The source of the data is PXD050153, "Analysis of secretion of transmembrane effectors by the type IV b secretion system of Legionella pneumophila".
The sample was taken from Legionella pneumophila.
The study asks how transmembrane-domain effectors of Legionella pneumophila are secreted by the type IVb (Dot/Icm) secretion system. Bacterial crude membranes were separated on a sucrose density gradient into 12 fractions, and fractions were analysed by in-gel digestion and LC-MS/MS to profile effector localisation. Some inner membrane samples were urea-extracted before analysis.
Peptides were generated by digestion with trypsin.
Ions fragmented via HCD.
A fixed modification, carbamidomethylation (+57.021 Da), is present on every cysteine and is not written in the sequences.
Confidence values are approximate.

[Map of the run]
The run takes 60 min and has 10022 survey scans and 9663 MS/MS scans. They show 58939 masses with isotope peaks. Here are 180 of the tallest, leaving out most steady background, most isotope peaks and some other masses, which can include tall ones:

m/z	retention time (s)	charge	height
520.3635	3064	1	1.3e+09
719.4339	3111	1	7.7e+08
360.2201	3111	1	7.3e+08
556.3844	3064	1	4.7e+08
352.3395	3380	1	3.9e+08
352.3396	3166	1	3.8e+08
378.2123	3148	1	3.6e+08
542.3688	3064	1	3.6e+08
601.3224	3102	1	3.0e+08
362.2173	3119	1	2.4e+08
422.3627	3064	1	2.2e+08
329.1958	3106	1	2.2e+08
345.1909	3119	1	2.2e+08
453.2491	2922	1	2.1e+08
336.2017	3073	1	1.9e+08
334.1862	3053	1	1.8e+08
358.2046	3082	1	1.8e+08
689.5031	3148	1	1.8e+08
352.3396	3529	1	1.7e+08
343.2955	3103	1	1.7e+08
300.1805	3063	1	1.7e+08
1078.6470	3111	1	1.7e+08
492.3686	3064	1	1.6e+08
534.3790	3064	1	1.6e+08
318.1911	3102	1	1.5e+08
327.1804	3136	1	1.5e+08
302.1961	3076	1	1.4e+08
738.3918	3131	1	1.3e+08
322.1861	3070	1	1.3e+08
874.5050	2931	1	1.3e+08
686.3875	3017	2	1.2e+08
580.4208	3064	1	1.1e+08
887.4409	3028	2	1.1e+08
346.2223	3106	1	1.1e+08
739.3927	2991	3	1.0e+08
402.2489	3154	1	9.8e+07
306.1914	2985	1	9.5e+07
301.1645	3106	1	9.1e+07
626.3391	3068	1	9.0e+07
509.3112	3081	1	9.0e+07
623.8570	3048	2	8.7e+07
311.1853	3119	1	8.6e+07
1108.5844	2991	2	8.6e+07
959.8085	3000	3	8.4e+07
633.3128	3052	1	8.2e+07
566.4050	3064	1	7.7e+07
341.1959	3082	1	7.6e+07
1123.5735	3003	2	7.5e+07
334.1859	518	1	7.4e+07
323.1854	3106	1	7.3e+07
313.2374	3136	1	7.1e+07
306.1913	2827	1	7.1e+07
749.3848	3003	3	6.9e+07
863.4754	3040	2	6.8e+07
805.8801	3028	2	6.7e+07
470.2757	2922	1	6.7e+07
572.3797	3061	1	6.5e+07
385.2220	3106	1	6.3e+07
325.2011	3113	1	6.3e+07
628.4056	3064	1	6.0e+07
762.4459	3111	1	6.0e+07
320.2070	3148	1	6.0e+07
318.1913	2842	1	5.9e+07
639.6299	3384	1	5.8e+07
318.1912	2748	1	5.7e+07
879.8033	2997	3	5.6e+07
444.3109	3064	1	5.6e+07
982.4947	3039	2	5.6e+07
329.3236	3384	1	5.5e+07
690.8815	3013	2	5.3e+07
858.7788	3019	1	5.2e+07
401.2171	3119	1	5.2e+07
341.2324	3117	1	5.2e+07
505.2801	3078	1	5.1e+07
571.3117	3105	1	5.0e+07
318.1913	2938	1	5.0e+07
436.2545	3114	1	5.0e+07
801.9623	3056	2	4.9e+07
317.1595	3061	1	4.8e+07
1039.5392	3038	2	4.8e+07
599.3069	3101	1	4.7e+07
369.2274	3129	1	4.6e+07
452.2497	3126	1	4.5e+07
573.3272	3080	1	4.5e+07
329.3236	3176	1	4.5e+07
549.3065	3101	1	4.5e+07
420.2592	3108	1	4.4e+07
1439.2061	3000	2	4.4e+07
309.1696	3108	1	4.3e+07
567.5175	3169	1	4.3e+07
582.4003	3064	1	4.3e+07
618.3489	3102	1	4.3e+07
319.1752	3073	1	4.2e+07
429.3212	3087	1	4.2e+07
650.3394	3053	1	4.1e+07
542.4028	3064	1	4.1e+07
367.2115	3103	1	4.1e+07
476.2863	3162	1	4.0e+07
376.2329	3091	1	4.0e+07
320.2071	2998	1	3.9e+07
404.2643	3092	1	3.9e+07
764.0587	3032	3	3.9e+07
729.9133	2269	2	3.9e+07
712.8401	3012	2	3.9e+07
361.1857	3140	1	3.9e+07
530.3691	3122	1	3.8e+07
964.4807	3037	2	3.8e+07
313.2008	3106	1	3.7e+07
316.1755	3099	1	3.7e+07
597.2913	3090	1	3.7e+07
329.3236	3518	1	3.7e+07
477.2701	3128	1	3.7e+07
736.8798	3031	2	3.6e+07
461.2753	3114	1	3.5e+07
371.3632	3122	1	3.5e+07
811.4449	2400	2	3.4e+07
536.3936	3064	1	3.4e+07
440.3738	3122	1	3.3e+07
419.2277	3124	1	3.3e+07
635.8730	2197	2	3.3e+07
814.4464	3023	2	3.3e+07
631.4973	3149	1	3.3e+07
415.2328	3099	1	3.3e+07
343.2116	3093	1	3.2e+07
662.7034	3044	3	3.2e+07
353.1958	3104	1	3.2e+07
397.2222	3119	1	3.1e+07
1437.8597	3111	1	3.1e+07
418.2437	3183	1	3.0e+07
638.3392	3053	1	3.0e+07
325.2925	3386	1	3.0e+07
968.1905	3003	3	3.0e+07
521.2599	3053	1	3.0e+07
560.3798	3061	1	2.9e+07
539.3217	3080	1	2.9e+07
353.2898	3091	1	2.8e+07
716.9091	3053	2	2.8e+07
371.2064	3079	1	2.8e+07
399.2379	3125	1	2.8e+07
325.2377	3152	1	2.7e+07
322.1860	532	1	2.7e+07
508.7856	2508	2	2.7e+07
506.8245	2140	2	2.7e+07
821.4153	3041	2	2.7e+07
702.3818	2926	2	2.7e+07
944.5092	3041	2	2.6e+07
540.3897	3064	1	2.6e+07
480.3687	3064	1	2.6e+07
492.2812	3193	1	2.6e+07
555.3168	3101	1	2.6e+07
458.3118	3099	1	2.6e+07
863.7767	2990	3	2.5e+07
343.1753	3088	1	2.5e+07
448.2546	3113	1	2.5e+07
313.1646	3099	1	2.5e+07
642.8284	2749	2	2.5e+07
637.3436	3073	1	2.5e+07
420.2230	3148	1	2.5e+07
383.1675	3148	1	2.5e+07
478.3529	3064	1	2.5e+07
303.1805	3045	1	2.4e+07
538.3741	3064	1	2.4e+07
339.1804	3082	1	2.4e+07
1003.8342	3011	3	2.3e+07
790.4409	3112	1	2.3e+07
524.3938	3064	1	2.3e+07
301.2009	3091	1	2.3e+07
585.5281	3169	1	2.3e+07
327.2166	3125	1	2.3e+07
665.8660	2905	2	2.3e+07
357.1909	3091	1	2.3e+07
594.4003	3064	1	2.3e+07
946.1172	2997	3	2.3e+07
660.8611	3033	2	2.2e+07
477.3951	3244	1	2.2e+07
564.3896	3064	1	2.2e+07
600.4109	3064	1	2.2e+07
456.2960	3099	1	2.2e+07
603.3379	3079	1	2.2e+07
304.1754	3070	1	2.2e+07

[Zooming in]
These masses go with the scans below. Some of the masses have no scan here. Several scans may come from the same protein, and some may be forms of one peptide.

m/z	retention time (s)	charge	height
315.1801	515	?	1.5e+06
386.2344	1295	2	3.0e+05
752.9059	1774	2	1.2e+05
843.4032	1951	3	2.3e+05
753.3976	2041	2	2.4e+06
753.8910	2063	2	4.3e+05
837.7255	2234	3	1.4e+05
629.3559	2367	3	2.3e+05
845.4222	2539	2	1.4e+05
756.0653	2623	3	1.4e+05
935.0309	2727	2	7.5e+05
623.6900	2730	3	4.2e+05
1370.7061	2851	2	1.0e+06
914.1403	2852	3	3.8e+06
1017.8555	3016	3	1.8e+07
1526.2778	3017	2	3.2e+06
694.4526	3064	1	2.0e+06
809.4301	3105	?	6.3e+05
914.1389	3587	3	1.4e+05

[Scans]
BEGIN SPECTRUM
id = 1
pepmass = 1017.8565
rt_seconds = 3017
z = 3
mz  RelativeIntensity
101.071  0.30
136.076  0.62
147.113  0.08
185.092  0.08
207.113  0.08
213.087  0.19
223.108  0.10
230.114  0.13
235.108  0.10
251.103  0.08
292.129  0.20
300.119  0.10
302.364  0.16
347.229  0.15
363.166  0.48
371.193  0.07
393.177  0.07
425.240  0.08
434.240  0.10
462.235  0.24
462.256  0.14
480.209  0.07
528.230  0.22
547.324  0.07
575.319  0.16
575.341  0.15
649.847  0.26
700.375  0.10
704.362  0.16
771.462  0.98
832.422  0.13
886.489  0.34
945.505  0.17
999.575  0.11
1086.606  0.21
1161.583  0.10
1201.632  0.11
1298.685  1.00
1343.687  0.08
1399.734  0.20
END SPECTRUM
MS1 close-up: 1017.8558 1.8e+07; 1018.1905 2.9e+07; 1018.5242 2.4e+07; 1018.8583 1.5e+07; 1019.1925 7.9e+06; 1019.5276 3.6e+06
Peptide: YAQVLEQLTDLSYQTPDSLDPVLDSLK (prob. 0.99)
From: Periplasmic chaperone PpiD (JBJ86_07665, A0AAN5PJ34)
Assigned peaks: y12 (1298.685) | y7 (771.462) | Imm-Y (136.076) | b3 (363.166) | y8 (886.489) | Imm-Q (101.071) | y12++ (649.847) | b4 (462.235) | PDSLD internal (528.230) | y10 (1086.606) | YQ internal (292.129) | y13 (1399.734) | PD internal (213.087) | b8 (945.505) | b6 (704.362) | b5 (575.319) | y3 (347.229) | y5 (575.341) | y4 (462.256) | QT internal (230.114) | b7 (832.422) | y9 (999.575) | y11 (1201.632) | y13++ (700.375) | b2 (235.108) | b10 (1161.583) | SY-CO internal (223.108) | a4 (434.240) | PDS internal (300.119) | PD-CO internal (185.092) | y1 (147.113) | a2 (207.113) | b12-H2O (1343.687) | LDPV internal (425.240) | SY internal (251.103) | SYQT internal (480.209) | YQT internal (393.177) | a5 (547.324) | LEQ internal (371.193)

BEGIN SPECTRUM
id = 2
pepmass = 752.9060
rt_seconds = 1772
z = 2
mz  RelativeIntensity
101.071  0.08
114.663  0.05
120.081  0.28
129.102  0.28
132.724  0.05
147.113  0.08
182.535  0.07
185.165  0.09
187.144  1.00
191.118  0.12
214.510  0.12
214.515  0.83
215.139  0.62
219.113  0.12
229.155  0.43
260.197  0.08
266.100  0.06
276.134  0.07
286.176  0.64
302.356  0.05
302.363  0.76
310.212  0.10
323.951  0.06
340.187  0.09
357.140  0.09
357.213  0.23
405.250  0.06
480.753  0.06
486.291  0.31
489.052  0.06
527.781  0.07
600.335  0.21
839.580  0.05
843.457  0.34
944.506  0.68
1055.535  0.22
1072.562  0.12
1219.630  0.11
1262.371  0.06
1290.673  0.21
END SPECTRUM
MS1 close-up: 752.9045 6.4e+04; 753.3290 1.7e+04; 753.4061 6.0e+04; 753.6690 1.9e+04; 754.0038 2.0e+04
Peptide: TIAFQTGSVNPEIK (prob. 0.99)
From: DUF502 domain-containing protein (C3928_07430, A0A2S6EZH2)
Assigned peaks: a2 (187.144) | y9 (944.506) | b3 (286.176) | b2 (215.139) | y8 (843.457) | y4 (486.291) | y1-H2O (129.102) | Imm-F (120.081) | y10-NH3 (1055.535) | y5 (600.335) | y12 (1290.673) | AF-CO internal (191.118) | y10 (1072.562) | AF internal (219.113) | y11 (1219.630) | PEI internal (340.187) | y1 (147.113) | Imm-Q (101.071) | y2 (260.197) | FQ internal (276.134) | y10-H2O++ (527.781)

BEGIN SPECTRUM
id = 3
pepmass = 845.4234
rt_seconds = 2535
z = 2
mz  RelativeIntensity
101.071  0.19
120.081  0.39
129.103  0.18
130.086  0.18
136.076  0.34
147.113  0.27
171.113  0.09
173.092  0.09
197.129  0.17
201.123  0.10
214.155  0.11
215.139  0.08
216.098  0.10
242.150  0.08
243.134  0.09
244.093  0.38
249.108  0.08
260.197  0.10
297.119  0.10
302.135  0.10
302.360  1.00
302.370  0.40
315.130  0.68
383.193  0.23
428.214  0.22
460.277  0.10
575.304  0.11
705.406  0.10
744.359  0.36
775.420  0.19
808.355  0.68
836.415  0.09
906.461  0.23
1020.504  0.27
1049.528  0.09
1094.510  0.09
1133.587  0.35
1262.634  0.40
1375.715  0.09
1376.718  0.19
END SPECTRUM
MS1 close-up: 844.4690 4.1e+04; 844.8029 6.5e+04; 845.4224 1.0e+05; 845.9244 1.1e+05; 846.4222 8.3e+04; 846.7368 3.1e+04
Peptide: QDAIELNMSIDEALK (prob. 0.98)
From: DUF502 domain-containing protein (C3928_07430, A0A2S6EZH2)
Assigned peaks: b3 (315.130) | y11 (1262.634) | b2 (244.093) | y10 (1133.587) | y9 (1020.504) | y1 (147.113) | y8 (906.461) | b4 (428.214) | a1 (101.071) | y7 (775.420) | y1-NH3 (130.086) | y1-H2O (129.103) | y5 (575.304) | y2 (260.197) | SI internal (201.123) | b3-H2O (297.119) | y4 (460.277) | a2 (216.098) | y12 (1375.715) | IE internal (243.134) | prec-H2O++ (836.415) | IE-CO internal (215.139)

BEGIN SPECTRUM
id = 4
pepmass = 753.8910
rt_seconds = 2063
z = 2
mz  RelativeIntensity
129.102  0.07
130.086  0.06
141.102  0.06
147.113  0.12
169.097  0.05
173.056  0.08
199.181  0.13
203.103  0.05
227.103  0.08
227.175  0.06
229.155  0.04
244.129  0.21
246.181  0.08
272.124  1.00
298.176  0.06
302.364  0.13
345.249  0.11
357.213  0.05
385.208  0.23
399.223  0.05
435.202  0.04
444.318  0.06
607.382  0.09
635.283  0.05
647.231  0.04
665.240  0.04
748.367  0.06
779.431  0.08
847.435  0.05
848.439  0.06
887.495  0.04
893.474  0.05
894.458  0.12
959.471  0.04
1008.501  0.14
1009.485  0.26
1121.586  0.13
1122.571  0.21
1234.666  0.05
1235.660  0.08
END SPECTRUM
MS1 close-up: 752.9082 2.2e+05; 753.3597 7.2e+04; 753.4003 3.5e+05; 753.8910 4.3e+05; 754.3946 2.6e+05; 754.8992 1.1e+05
Peptide: DGVILDN(+0.98)GDYVVVK (prob. 0.95)
From: Periplasmic chaperone PpiD (JBJ86_07665, A0AAN5PJ34)
Assigned peaks: b3 (272.124) | y9 (1009.485) | b4 (385.208) | y10 (1122.571) | a3 (244.129) | IL-CO internal (199.181) | y1 (147.113) | y8 (894.458) | y3 (345.249) | y5 (607.382) | b2 (173.056) | y7 (779.431) | y2 (246.181) | y11 (1235.660) | y1-H2O (129.102) | y1-NH3 (130.086) | IL internal (227.175) | y4 (444.318) | a4 (357.213) | y2-NH3 (229.155)

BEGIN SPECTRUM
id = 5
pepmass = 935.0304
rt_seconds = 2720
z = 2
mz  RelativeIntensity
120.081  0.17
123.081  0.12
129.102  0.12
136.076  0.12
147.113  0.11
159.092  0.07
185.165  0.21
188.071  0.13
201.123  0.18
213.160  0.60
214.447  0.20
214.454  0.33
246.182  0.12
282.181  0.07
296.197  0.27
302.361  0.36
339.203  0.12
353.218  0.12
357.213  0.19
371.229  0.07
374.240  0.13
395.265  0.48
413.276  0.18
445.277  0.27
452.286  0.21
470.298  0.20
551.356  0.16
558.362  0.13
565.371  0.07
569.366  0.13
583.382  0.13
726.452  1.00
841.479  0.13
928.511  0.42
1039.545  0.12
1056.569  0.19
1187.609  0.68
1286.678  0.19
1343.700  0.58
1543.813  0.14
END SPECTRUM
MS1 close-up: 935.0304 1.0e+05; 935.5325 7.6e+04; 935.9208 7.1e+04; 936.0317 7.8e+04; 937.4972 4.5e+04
Peptide: LVISLGVMQSDPALAQVK (prob. 0.99)
From: DUF502 domain-containing protein (C3928_07430, A0A2S6EZH2)
Assigned peaks: y7 (726.452) | y11 (1187.609) | b2 (213.160) | y13 (1343.700) | b4-H2O (395.265) | y9 (928.511) | y4 (445.277) | a2 (185.165) | y10 (1056.569) | y3-NH3 (357.213) | y12 (1286.678) | b4 (413.276) | IS internal (201.123) | y15 (1543.813) | y3 (374.240) | y5 (558.362) | b6 (583.382) | y8 (841.479) | y2 (246.182) | y10-NH3 (1039.545) | y1-H2O (129.102) | PALA internal (353.218) | y1 (147.113) | PAL internal (282.181) | ISLG internal (371.229) | b6-H2O (565.371)

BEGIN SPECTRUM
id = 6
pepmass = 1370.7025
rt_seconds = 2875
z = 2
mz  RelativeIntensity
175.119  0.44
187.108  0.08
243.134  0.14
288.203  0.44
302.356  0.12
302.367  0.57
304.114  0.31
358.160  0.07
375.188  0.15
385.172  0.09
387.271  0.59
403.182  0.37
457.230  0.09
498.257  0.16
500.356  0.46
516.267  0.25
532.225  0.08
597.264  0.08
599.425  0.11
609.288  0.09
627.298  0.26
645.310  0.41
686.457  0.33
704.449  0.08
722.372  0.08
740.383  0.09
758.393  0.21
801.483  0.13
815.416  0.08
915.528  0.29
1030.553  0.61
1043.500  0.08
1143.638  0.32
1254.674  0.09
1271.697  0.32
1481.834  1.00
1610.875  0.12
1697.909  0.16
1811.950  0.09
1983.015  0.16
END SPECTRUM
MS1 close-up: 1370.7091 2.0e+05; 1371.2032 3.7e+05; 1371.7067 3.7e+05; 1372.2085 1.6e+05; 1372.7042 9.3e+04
Peptide: STDVLELGNNSEPIQIDNDSVIVLR (prob. 0.99)
From: Periplasmic chaperone PpiD (JBJ86_07665, A0AAN5PJ34)
Assigned peaks: y13 (1481.834) | y9 (1030.553) | y3 (387.271) | y4 (500.356) | y2 (288.203) | y1 (175.119) | b6 (645.310) | b4 (403.182) | y6 (686.457) | y10 (1143.638) | y11 (1271.697) | b3 (304.114) | y8 (915.528) | b6-H2O (627.298) | b5 (516.267) | b7 (758.393) | y15 (1697.909) | y18 (1983.015) | b5-H2O (498.257) | a4 (375.188) | LE internal (243.134) | y7 (801.483) | y14 (1610.875) | y5 (599.425) | b7-H2O (740.383) | b4-H2O (385.172) | y16 (1811.950) | DVLE internal (457.230) | y11-NH3 (1254.674) | b10 (1043.500) | SV internal (187.108) | b8 (815.416)

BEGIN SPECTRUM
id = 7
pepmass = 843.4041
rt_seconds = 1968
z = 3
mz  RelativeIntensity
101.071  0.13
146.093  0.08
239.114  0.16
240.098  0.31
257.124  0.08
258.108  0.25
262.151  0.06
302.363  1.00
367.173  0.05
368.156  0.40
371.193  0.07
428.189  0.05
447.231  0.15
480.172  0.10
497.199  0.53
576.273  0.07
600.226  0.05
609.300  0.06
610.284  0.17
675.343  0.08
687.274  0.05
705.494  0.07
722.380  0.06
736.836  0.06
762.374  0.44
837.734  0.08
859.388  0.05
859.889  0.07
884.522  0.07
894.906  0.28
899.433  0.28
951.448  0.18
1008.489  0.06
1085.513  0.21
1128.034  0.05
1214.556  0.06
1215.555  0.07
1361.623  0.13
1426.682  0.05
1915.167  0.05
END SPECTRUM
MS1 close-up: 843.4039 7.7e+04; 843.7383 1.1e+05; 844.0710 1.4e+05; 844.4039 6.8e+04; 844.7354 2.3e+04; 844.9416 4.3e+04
Peptide: QQQELIANNQFEWHSVENASR (prob. 0.99)
From: Periplasmic chaperone PpiD (JBJ86_07665, A0AAN5PJ34)
Assigned peaks: b4-NH3 (497.199) | y7 (762.374) | b3-NH3 (368.156) | b2-NH3 (240.098) | y8 (899.433) | y15++ (894.906) | QE internal (258.108) | y9 (1085.513) | y16++ (951.448) | b5-NH3 (610.284) | b2-H2O (239.114) | y4 (447.231) | a1 (101.071) | y11 (1361.623) | prec-NH3+++ (837.734) | y6 (675.343) | b2 (257.124) | y5 (576.273) | y10 isotope (1215.555) | QEL internal (371.193) | y14++ isotope (859.889) | y12-NH3++ (736.836) | y2 (262.151) | y10 (1214.556) | b6-H2O (722.380) | b5-H2O (609.300) | y14++ (859.388) | y19-NH3++ (1128.034) | ANNQ internal (428.189) | b3-H2O (367.173)

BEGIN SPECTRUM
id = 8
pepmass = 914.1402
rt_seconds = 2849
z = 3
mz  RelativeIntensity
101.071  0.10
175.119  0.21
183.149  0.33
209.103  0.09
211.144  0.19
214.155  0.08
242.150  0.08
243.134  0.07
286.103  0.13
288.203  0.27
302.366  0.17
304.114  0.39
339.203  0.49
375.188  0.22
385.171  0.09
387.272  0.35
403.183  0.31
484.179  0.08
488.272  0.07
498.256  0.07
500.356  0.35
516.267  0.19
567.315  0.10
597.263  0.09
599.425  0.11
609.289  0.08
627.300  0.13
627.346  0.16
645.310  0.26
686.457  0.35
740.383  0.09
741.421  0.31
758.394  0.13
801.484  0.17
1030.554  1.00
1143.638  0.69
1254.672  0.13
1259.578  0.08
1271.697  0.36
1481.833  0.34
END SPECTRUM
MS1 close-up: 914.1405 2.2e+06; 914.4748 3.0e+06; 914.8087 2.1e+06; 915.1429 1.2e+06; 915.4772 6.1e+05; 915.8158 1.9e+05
The same neutral mass as scan 6, at another charge and at about the same time. Shared peaks include that scan's y4, y5, y6, y7, y9, y10, y11 and y13.
Peptide: STDVLELGNNSEPIQIDNDSVIVLR (prob. 0.99)
From: Periplasmic chaperone PpiD (JBJ86_07665, A0AAN5PJ34)
Assigned peaks: y9 (1030.554) | y10 (1143.638) | PIQ internal (339.203) | b3 (304.114) | y11 (1271.697) | y3 (387.272) | y6 (686.457) | y4 (500.356) | y13 (1481.833) | PI-CO internal (183.149) | b4 (403.183) | y13++ (741.421) | y2 (288.203) | b6 (645.310) | a4 (375.188) | y1 (175.119) | PI internal (211.144) | b5 (516.267) | y7 (801.484) | y11-H2O++ (627.346) | b6-H2O (627.300) | b7 (758.394) | b3-H2O (286.103) | y11-NH3 (1254.672) | y5 (599.425) | Imm-Q (101.071) | PIQID internal (567.315) | b7-H2O (740.383) | b4-H2O (385.171) | IQ-CO internal (214.155) | b12 (1259.578) | IQ internal (242.150) | b5-H2O (498.256) | LE internal (243.134) | a5 (488.272)

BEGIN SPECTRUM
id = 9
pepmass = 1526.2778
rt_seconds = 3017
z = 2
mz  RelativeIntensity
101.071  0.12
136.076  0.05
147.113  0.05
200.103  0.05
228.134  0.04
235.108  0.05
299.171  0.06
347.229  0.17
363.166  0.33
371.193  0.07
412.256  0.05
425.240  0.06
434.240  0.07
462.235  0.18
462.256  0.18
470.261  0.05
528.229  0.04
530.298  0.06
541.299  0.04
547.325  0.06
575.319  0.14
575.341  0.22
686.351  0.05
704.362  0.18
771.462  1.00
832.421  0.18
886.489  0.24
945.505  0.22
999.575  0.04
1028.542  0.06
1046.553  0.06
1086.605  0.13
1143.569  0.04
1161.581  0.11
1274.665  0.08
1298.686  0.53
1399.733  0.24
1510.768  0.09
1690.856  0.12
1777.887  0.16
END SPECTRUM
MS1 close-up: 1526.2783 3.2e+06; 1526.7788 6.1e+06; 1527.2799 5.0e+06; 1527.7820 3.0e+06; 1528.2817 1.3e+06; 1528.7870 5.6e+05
Same neutral mass as scan 1, at another charge and at about the same time. The peaks in common include scan 1's y4, y5, y7, y8, y9, y10, y12 and y13.
Peptide: YAQVLEQLTDLSYQTPDSLDPVLDSLK (prob. 0.99)
From: Periplasmic chaperone PpiD (JBJ86_07665, A0AAN5PJ34)
Assigned peaks: y7 (771.462) | y12 (1298.686) | b3 (363.166) | y13 (1399.733) | y8 (886.489) | b8 (945.505) | y5 (575.341) | y4 (462.256) | b7 (832.421) | b4 (462.235) | b6 (704.362) | y3 (347.229) | y16 (1777.887) | b5 (575.319) | y10 (1086.605) | Imm-Q (101.071) | y15 (1690.856) | b10 (1161.581) | y14-NH3 (1510.768) | b11 (1274.665) | a4 (434.240) | LEQ internal (371.193) | a5 (547.325) | AQV internal (299.171) | LDPV internal (425.240) | b9-H2O (1028.542) | b9 (1046.553) | Imm-Y (136.076) | y1 (147.113) | QVLE internal (470.261) | AQ internal (200.103) | b2 (235.108) | b6-H2O (686.351) | AQVL internal (412.256) | PDSLD internal (528.229) | b10-H2O (1143.569) | QV internal (228.134) | y9 (999.575)

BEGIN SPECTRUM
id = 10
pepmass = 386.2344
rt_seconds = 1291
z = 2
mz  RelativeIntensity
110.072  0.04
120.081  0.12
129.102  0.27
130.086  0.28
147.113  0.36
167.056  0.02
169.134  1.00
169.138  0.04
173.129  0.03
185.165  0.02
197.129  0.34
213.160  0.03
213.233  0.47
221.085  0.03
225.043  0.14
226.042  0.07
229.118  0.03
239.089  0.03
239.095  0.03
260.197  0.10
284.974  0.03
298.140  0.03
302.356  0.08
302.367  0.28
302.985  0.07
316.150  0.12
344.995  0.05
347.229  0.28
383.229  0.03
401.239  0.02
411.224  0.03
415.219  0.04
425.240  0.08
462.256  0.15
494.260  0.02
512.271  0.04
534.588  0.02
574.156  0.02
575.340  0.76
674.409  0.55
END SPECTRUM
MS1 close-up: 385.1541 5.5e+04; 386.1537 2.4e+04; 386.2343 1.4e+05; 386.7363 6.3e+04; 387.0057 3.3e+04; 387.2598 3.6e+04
Relative to scan 9, this peptide measures about 2280.09 Da lighter. Recurring here: that scan's y1, y3, y4 and y5.
Peptide: PVLDSLK (prob. 0.99)
From: Periplasmic chaperone PpiD (JBJ86_07665, A0AAN5PJ34)
Assigned peaks: a2 (169.134) | y5 (575.340) | y6 (674.409) | y1 (147.113) | b2 (197.129) | y1-NH3 (130.086) | y3 (347.229) | y1-H2O (129.102) | y4 (462.256) | LDS internal (316.150) | y2 (260.197) | b4 (425.240) | b5 (512.271) | VLDS internal (415.219) | VL internal (213.160) | LDS-H2O internal (298.140) | LD internal (229.118) | b5-H2O (494.260) | VL-CO internal (185.165)

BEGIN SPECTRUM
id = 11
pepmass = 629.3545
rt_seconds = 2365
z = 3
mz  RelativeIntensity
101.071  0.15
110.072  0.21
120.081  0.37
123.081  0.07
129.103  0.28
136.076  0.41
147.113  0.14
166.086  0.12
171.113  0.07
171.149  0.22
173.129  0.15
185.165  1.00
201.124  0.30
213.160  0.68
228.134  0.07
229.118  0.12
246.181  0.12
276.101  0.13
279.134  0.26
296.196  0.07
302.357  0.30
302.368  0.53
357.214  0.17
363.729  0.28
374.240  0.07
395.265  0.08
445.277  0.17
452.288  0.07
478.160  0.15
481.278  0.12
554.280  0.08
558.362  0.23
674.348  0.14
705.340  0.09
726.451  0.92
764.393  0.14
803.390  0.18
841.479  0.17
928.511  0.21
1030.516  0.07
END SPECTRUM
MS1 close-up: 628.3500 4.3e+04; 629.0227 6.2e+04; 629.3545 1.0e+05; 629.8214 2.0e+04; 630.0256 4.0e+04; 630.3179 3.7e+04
Peptide: LVISLGVM(+15.99)QSDPALAQVK as its M+1 isotope (prob. 0.99)
From: DUF502 domain-containing protein (C3928_07430, A0A2S6EZH2)
Assigned peaks: a2 (185.165) | y7 (726.451) | b2 (213.160) | IS internal (201.124) | y1-H2O (129.103) | y7++ (363.729) | y5 (558.362) | y9 (928.511) | y3-NH3 (357.214) | y4 (445.277) | y8 (841.479) | Imm-Q (101.071) | IS-CO internal (173.129) | M(+15.99)QSD internal (478.160) | y1 (147.113) | M(+15.99)Q internal (276.101) | PALAQ internal (481.278) | y2 (246.181) | b4-H2O (395.265) | LG internal (171.113) | QV internal (228.134) | y3 (374.240)

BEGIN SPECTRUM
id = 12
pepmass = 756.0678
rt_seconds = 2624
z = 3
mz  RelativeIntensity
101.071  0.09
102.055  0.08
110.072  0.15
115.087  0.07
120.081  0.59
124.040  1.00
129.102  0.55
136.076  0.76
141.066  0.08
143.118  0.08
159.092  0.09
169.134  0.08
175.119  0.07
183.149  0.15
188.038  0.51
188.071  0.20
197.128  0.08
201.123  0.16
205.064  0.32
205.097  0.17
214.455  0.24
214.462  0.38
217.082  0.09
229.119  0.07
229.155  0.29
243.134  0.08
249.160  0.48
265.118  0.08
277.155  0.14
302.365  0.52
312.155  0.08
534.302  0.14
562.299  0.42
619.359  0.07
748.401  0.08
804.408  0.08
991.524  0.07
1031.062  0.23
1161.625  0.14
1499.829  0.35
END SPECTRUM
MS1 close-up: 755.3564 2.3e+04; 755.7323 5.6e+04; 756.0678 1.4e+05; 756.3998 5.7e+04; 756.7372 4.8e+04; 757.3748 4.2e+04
Peptide: GM(+15.99)PVDLHPQLGLSGVEVIMTR as its M+1 isotope (prob. 0.85) / another sequence or form (prob. 0.15)
From: DNA topoisomerase 4 subunit B (parE, A0A378KG45)
Assigned peaks: y14 (1499.829) | b2 (205.064) | y19++ (1031.062) | Imm-H (110.072) | y11 (1161.625) | Imm-Q (101.071) | y6 (748.401) | b2-CH4SO (141.066) | Imm-E (102.055) | y9 (991.524) | y5 (619.359) | y1 (175.119)

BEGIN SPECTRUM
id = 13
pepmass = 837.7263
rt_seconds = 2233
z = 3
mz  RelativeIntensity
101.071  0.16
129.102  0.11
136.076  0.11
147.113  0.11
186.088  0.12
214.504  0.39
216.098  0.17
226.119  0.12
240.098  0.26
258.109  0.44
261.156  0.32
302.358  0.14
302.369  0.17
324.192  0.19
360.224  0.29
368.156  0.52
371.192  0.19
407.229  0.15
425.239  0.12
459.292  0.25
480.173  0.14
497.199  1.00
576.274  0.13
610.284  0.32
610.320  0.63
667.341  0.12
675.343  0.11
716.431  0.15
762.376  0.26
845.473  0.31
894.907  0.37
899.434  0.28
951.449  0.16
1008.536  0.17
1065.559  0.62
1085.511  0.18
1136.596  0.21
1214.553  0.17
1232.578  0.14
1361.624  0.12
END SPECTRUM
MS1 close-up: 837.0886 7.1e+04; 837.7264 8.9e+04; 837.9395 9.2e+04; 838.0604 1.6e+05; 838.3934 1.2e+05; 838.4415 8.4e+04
Against scan 7, the neutral mass is about 17.03 Da lighter. Shared peaks include scan 7's y6, y7, y8, y9, y10, y11, y15++ and y16++. Shifted by that mass: scan 7's b2 to 240.098.
Peptide: (-17.03)-QQQELIANNQFEWHSVENASR (prob. 0.99)
From: Periplasmic chaperone PpiD (JBJ86_07665, A0AAN5PJ34)
Assigned peaks: b4 (497.199) | b3 (368.156) | QE internal (258.109) | y15++ (894.907) | b5 (610.284) | y8 (899.434) | b2 (240.098) | y7 (762.376) | QEL internal (371.192) | y9 (1085.511) | y10 (1214.553) | Imm-Q (101.071) | y16++ (951.449) | b4-NH3 (480.173) | y5 (576.274) | y11 (1361.624) | AN internal (186.088) | y6 (675.343)

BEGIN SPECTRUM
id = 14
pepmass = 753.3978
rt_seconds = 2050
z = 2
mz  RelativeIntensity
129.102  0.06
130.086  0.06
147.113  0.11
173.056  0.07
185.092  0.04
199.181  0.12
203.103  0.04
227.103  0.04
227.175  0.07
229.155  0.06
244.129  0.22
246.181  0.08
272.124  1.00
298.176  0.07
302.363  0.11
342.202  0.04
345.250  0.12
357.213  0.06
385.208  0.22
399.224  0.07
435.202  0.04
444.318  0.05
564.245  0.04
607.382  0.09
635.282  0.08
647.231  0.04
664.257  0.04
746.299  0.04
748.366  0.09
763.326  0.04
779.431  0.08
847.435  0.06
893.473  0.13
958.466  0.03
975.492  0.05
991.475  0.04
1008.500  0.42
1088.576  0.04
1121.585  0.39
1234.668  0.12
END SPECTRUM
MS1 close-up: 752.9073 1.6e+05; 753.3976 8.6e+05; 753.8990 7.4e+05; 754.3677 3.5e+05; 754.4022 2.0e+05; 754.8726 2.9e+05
Against scan 4, the neutral mass is about 0.99 Da lighter. The peaks in common include that scan's b3, b4, y1, y2, y3, y4, y5 and y7. Shifted by that mass: scan 4's y8 to 893.473, y9 to 1008.500, y10 to 1121.585, y11 to 1234.668.
Peptide: DGVILDNGDYVVVK (prob. 0.99)
From: Periplasmic chaperone PpiD (JBJ86_07665, A0AAN5PJ34)
Assigned peaks: b3 (272.124) | y9 (1008.500) | y10 (1121.585) | b4 (385.208) | a3 (244.129) | y8 (893.473) | IL-CO internal (199.181) | y11 (1234.668) | y3 (345.250) | y1 (147.113) | y5 (607.382) | y2 (246.181) | y7 (779.431) | b2 (173.056) | IL internal (227.175) | y2-NH3 (229.155) | a4 (357.213) | y1-H2O (129.102) | y1-NH3 (130.086) | y4 (444.318) | ILD internal (342.202) | y9-NH3 (991.475)

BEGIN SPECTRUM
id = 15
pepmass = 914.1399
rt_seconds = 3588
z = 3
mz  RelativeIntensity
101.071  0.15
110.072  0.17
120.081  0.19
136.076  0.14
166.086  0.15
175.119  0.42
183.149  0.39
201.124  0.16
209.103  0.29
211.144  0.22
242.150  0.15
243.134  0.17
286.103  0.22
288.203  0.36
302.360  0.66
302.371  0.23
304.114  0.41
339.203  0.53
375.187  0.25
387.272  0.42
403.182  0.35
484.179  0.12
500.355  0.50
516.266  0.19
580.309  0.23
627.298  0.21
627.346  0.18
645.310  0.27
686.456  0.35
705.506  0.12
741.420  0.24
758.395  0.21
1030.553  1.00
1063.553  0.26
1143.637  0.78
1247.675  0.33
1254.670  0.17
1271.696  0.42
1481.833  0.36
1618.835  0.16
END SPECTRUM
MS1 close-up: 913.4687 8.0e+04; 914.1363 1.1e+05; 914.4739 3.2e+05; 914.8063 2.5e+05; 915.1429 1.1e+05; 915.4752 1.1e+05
Same precursor as scan 8, but 12 min later. The peaks in common include scan 8's y3, y4, y6, y9, y10, y11, y13 and y13++.
Peptide: STDVLELGNNSEPIQIDNDSVIVLR (prob. 0.99)
From: Periplasmic chaperone PpiD (JBJ86_07665, A0AAN5PJ34)
Assigned peaks: y9 (1030.553) | y10 (1143.637) | PIQ internal (339.203) | y4 (500.355) | y11 (1271.696) | y3 (387.272) | y1 (175.119) | b3 (304.114) | PI-CO internal (183.149) | y13 (1481.833) | y2 (288.203) | y6 (686.456) | b4 (403.182) | b6 (645.310) | a4 (375.187) | y13++ (741.420) | PI internal (211.144) | b3-H2O (286.103) | b7 (758.395) | b6-H2O (627.298) | b5 (516.266) | y11-H2O++ (627.346) | y11-NH3 (1254.670) | LE internal (243.134) | Imm-Q (101.071) | IQ internal (242.150)

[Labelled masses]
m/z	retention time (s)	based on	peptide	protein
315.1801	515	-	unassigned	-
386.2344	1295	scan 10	PVLDSLK	Periplasmic chaperone PpiD (A0AAN5PJ34)
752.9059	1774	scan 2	TIAFQTGSVNPEIK	DUF502 domain-containing protein (A0A2S6EZH2)
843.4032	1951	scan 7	QQQELIANNQFEWHSVENASR	Periplasmic chaperone PpiD (A0AAN5PJ34)
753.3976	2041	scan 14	DGVILDNGDYVVVK	Periplasmic chaperone PpiD (A0AAN5PJ34)
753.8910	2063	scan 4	DGVILDN(+0.98)GDYVVVK	Periplasmic chaperone PpiD (A0AAN5PJ34)
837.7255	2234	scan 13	(-17.03)-QQQELIANNQFEWHSVENASR	Periplasmic chaperone PpiD (A0AAN5PJ34)
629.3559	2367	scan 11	LVISLGVM(+15.99)QSDPALAQVK as its M+1 isotope	DUF502 domain-containing protein (A0A2S6EZH2)
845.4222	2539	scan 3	QDAIELNMSIDEALK	DUF502 domain-containing protein (A0A2S6EZH2)
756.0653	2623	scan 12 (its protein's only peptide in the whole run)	GM(+15.99)PVDLHPQLGLSGVEVIMTR as its M+1 isotope	parE (rests on one peptide)
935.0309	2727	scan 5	LVISLGVMQSDPALAQVK	DUF502 domain-containing protein (A0A2S6EZH2)
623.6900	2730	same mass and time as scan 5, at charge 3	LVISLGVMQSDPALAQVK	DUF502 domain-containing protein (A0A2S6EZH2)
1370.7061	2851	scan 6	STDVLELGNNSEPIQIDNDSVIVLR	Periplasmic chaperone PpiD (A0AAN5PJ34)
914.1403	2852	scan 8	STDVLELGNNSEPIQIDNDSVIVLR	Periplasmic chaperone PpiD (A0AAN5PJ34)
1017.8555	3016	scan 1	YAQVLEQLTDLSYQTPDSLDPVLDSLK	Periplasmic chaperone PpiD (A0AAN5PJ34)
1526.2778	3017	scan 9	YAQVLEQLTDLSYQTPDSLDPVLDSLK	Periplasmic chaperone PpiD (A0AAN5PJ34)
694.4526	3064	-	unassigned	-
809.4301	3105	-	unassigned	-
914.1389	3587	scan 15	STDVLELGNNSEPIQIDNDSVIVLR	Periplasmic chaperone PpiD (A0AAN5PJ34)

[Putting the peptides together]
- Scans 1, 4, 6, 7, 8, 9, 10, 13, 14 and 15: 5 peptides of Periplasmic chaperone PpiD (JBJ86_07665, A0AAN5PJ34). These scans cover residues 392-418, 448-472, 519-539 and 562-575 of its 624 residues.
- Scans 2, 3, 5 and 11: 3 peptides of DUF502 domain-containing protein (C3928_07430, A0A2S6EZH2). These scans cover residues 133-146 and 175-207 of its 209 residues.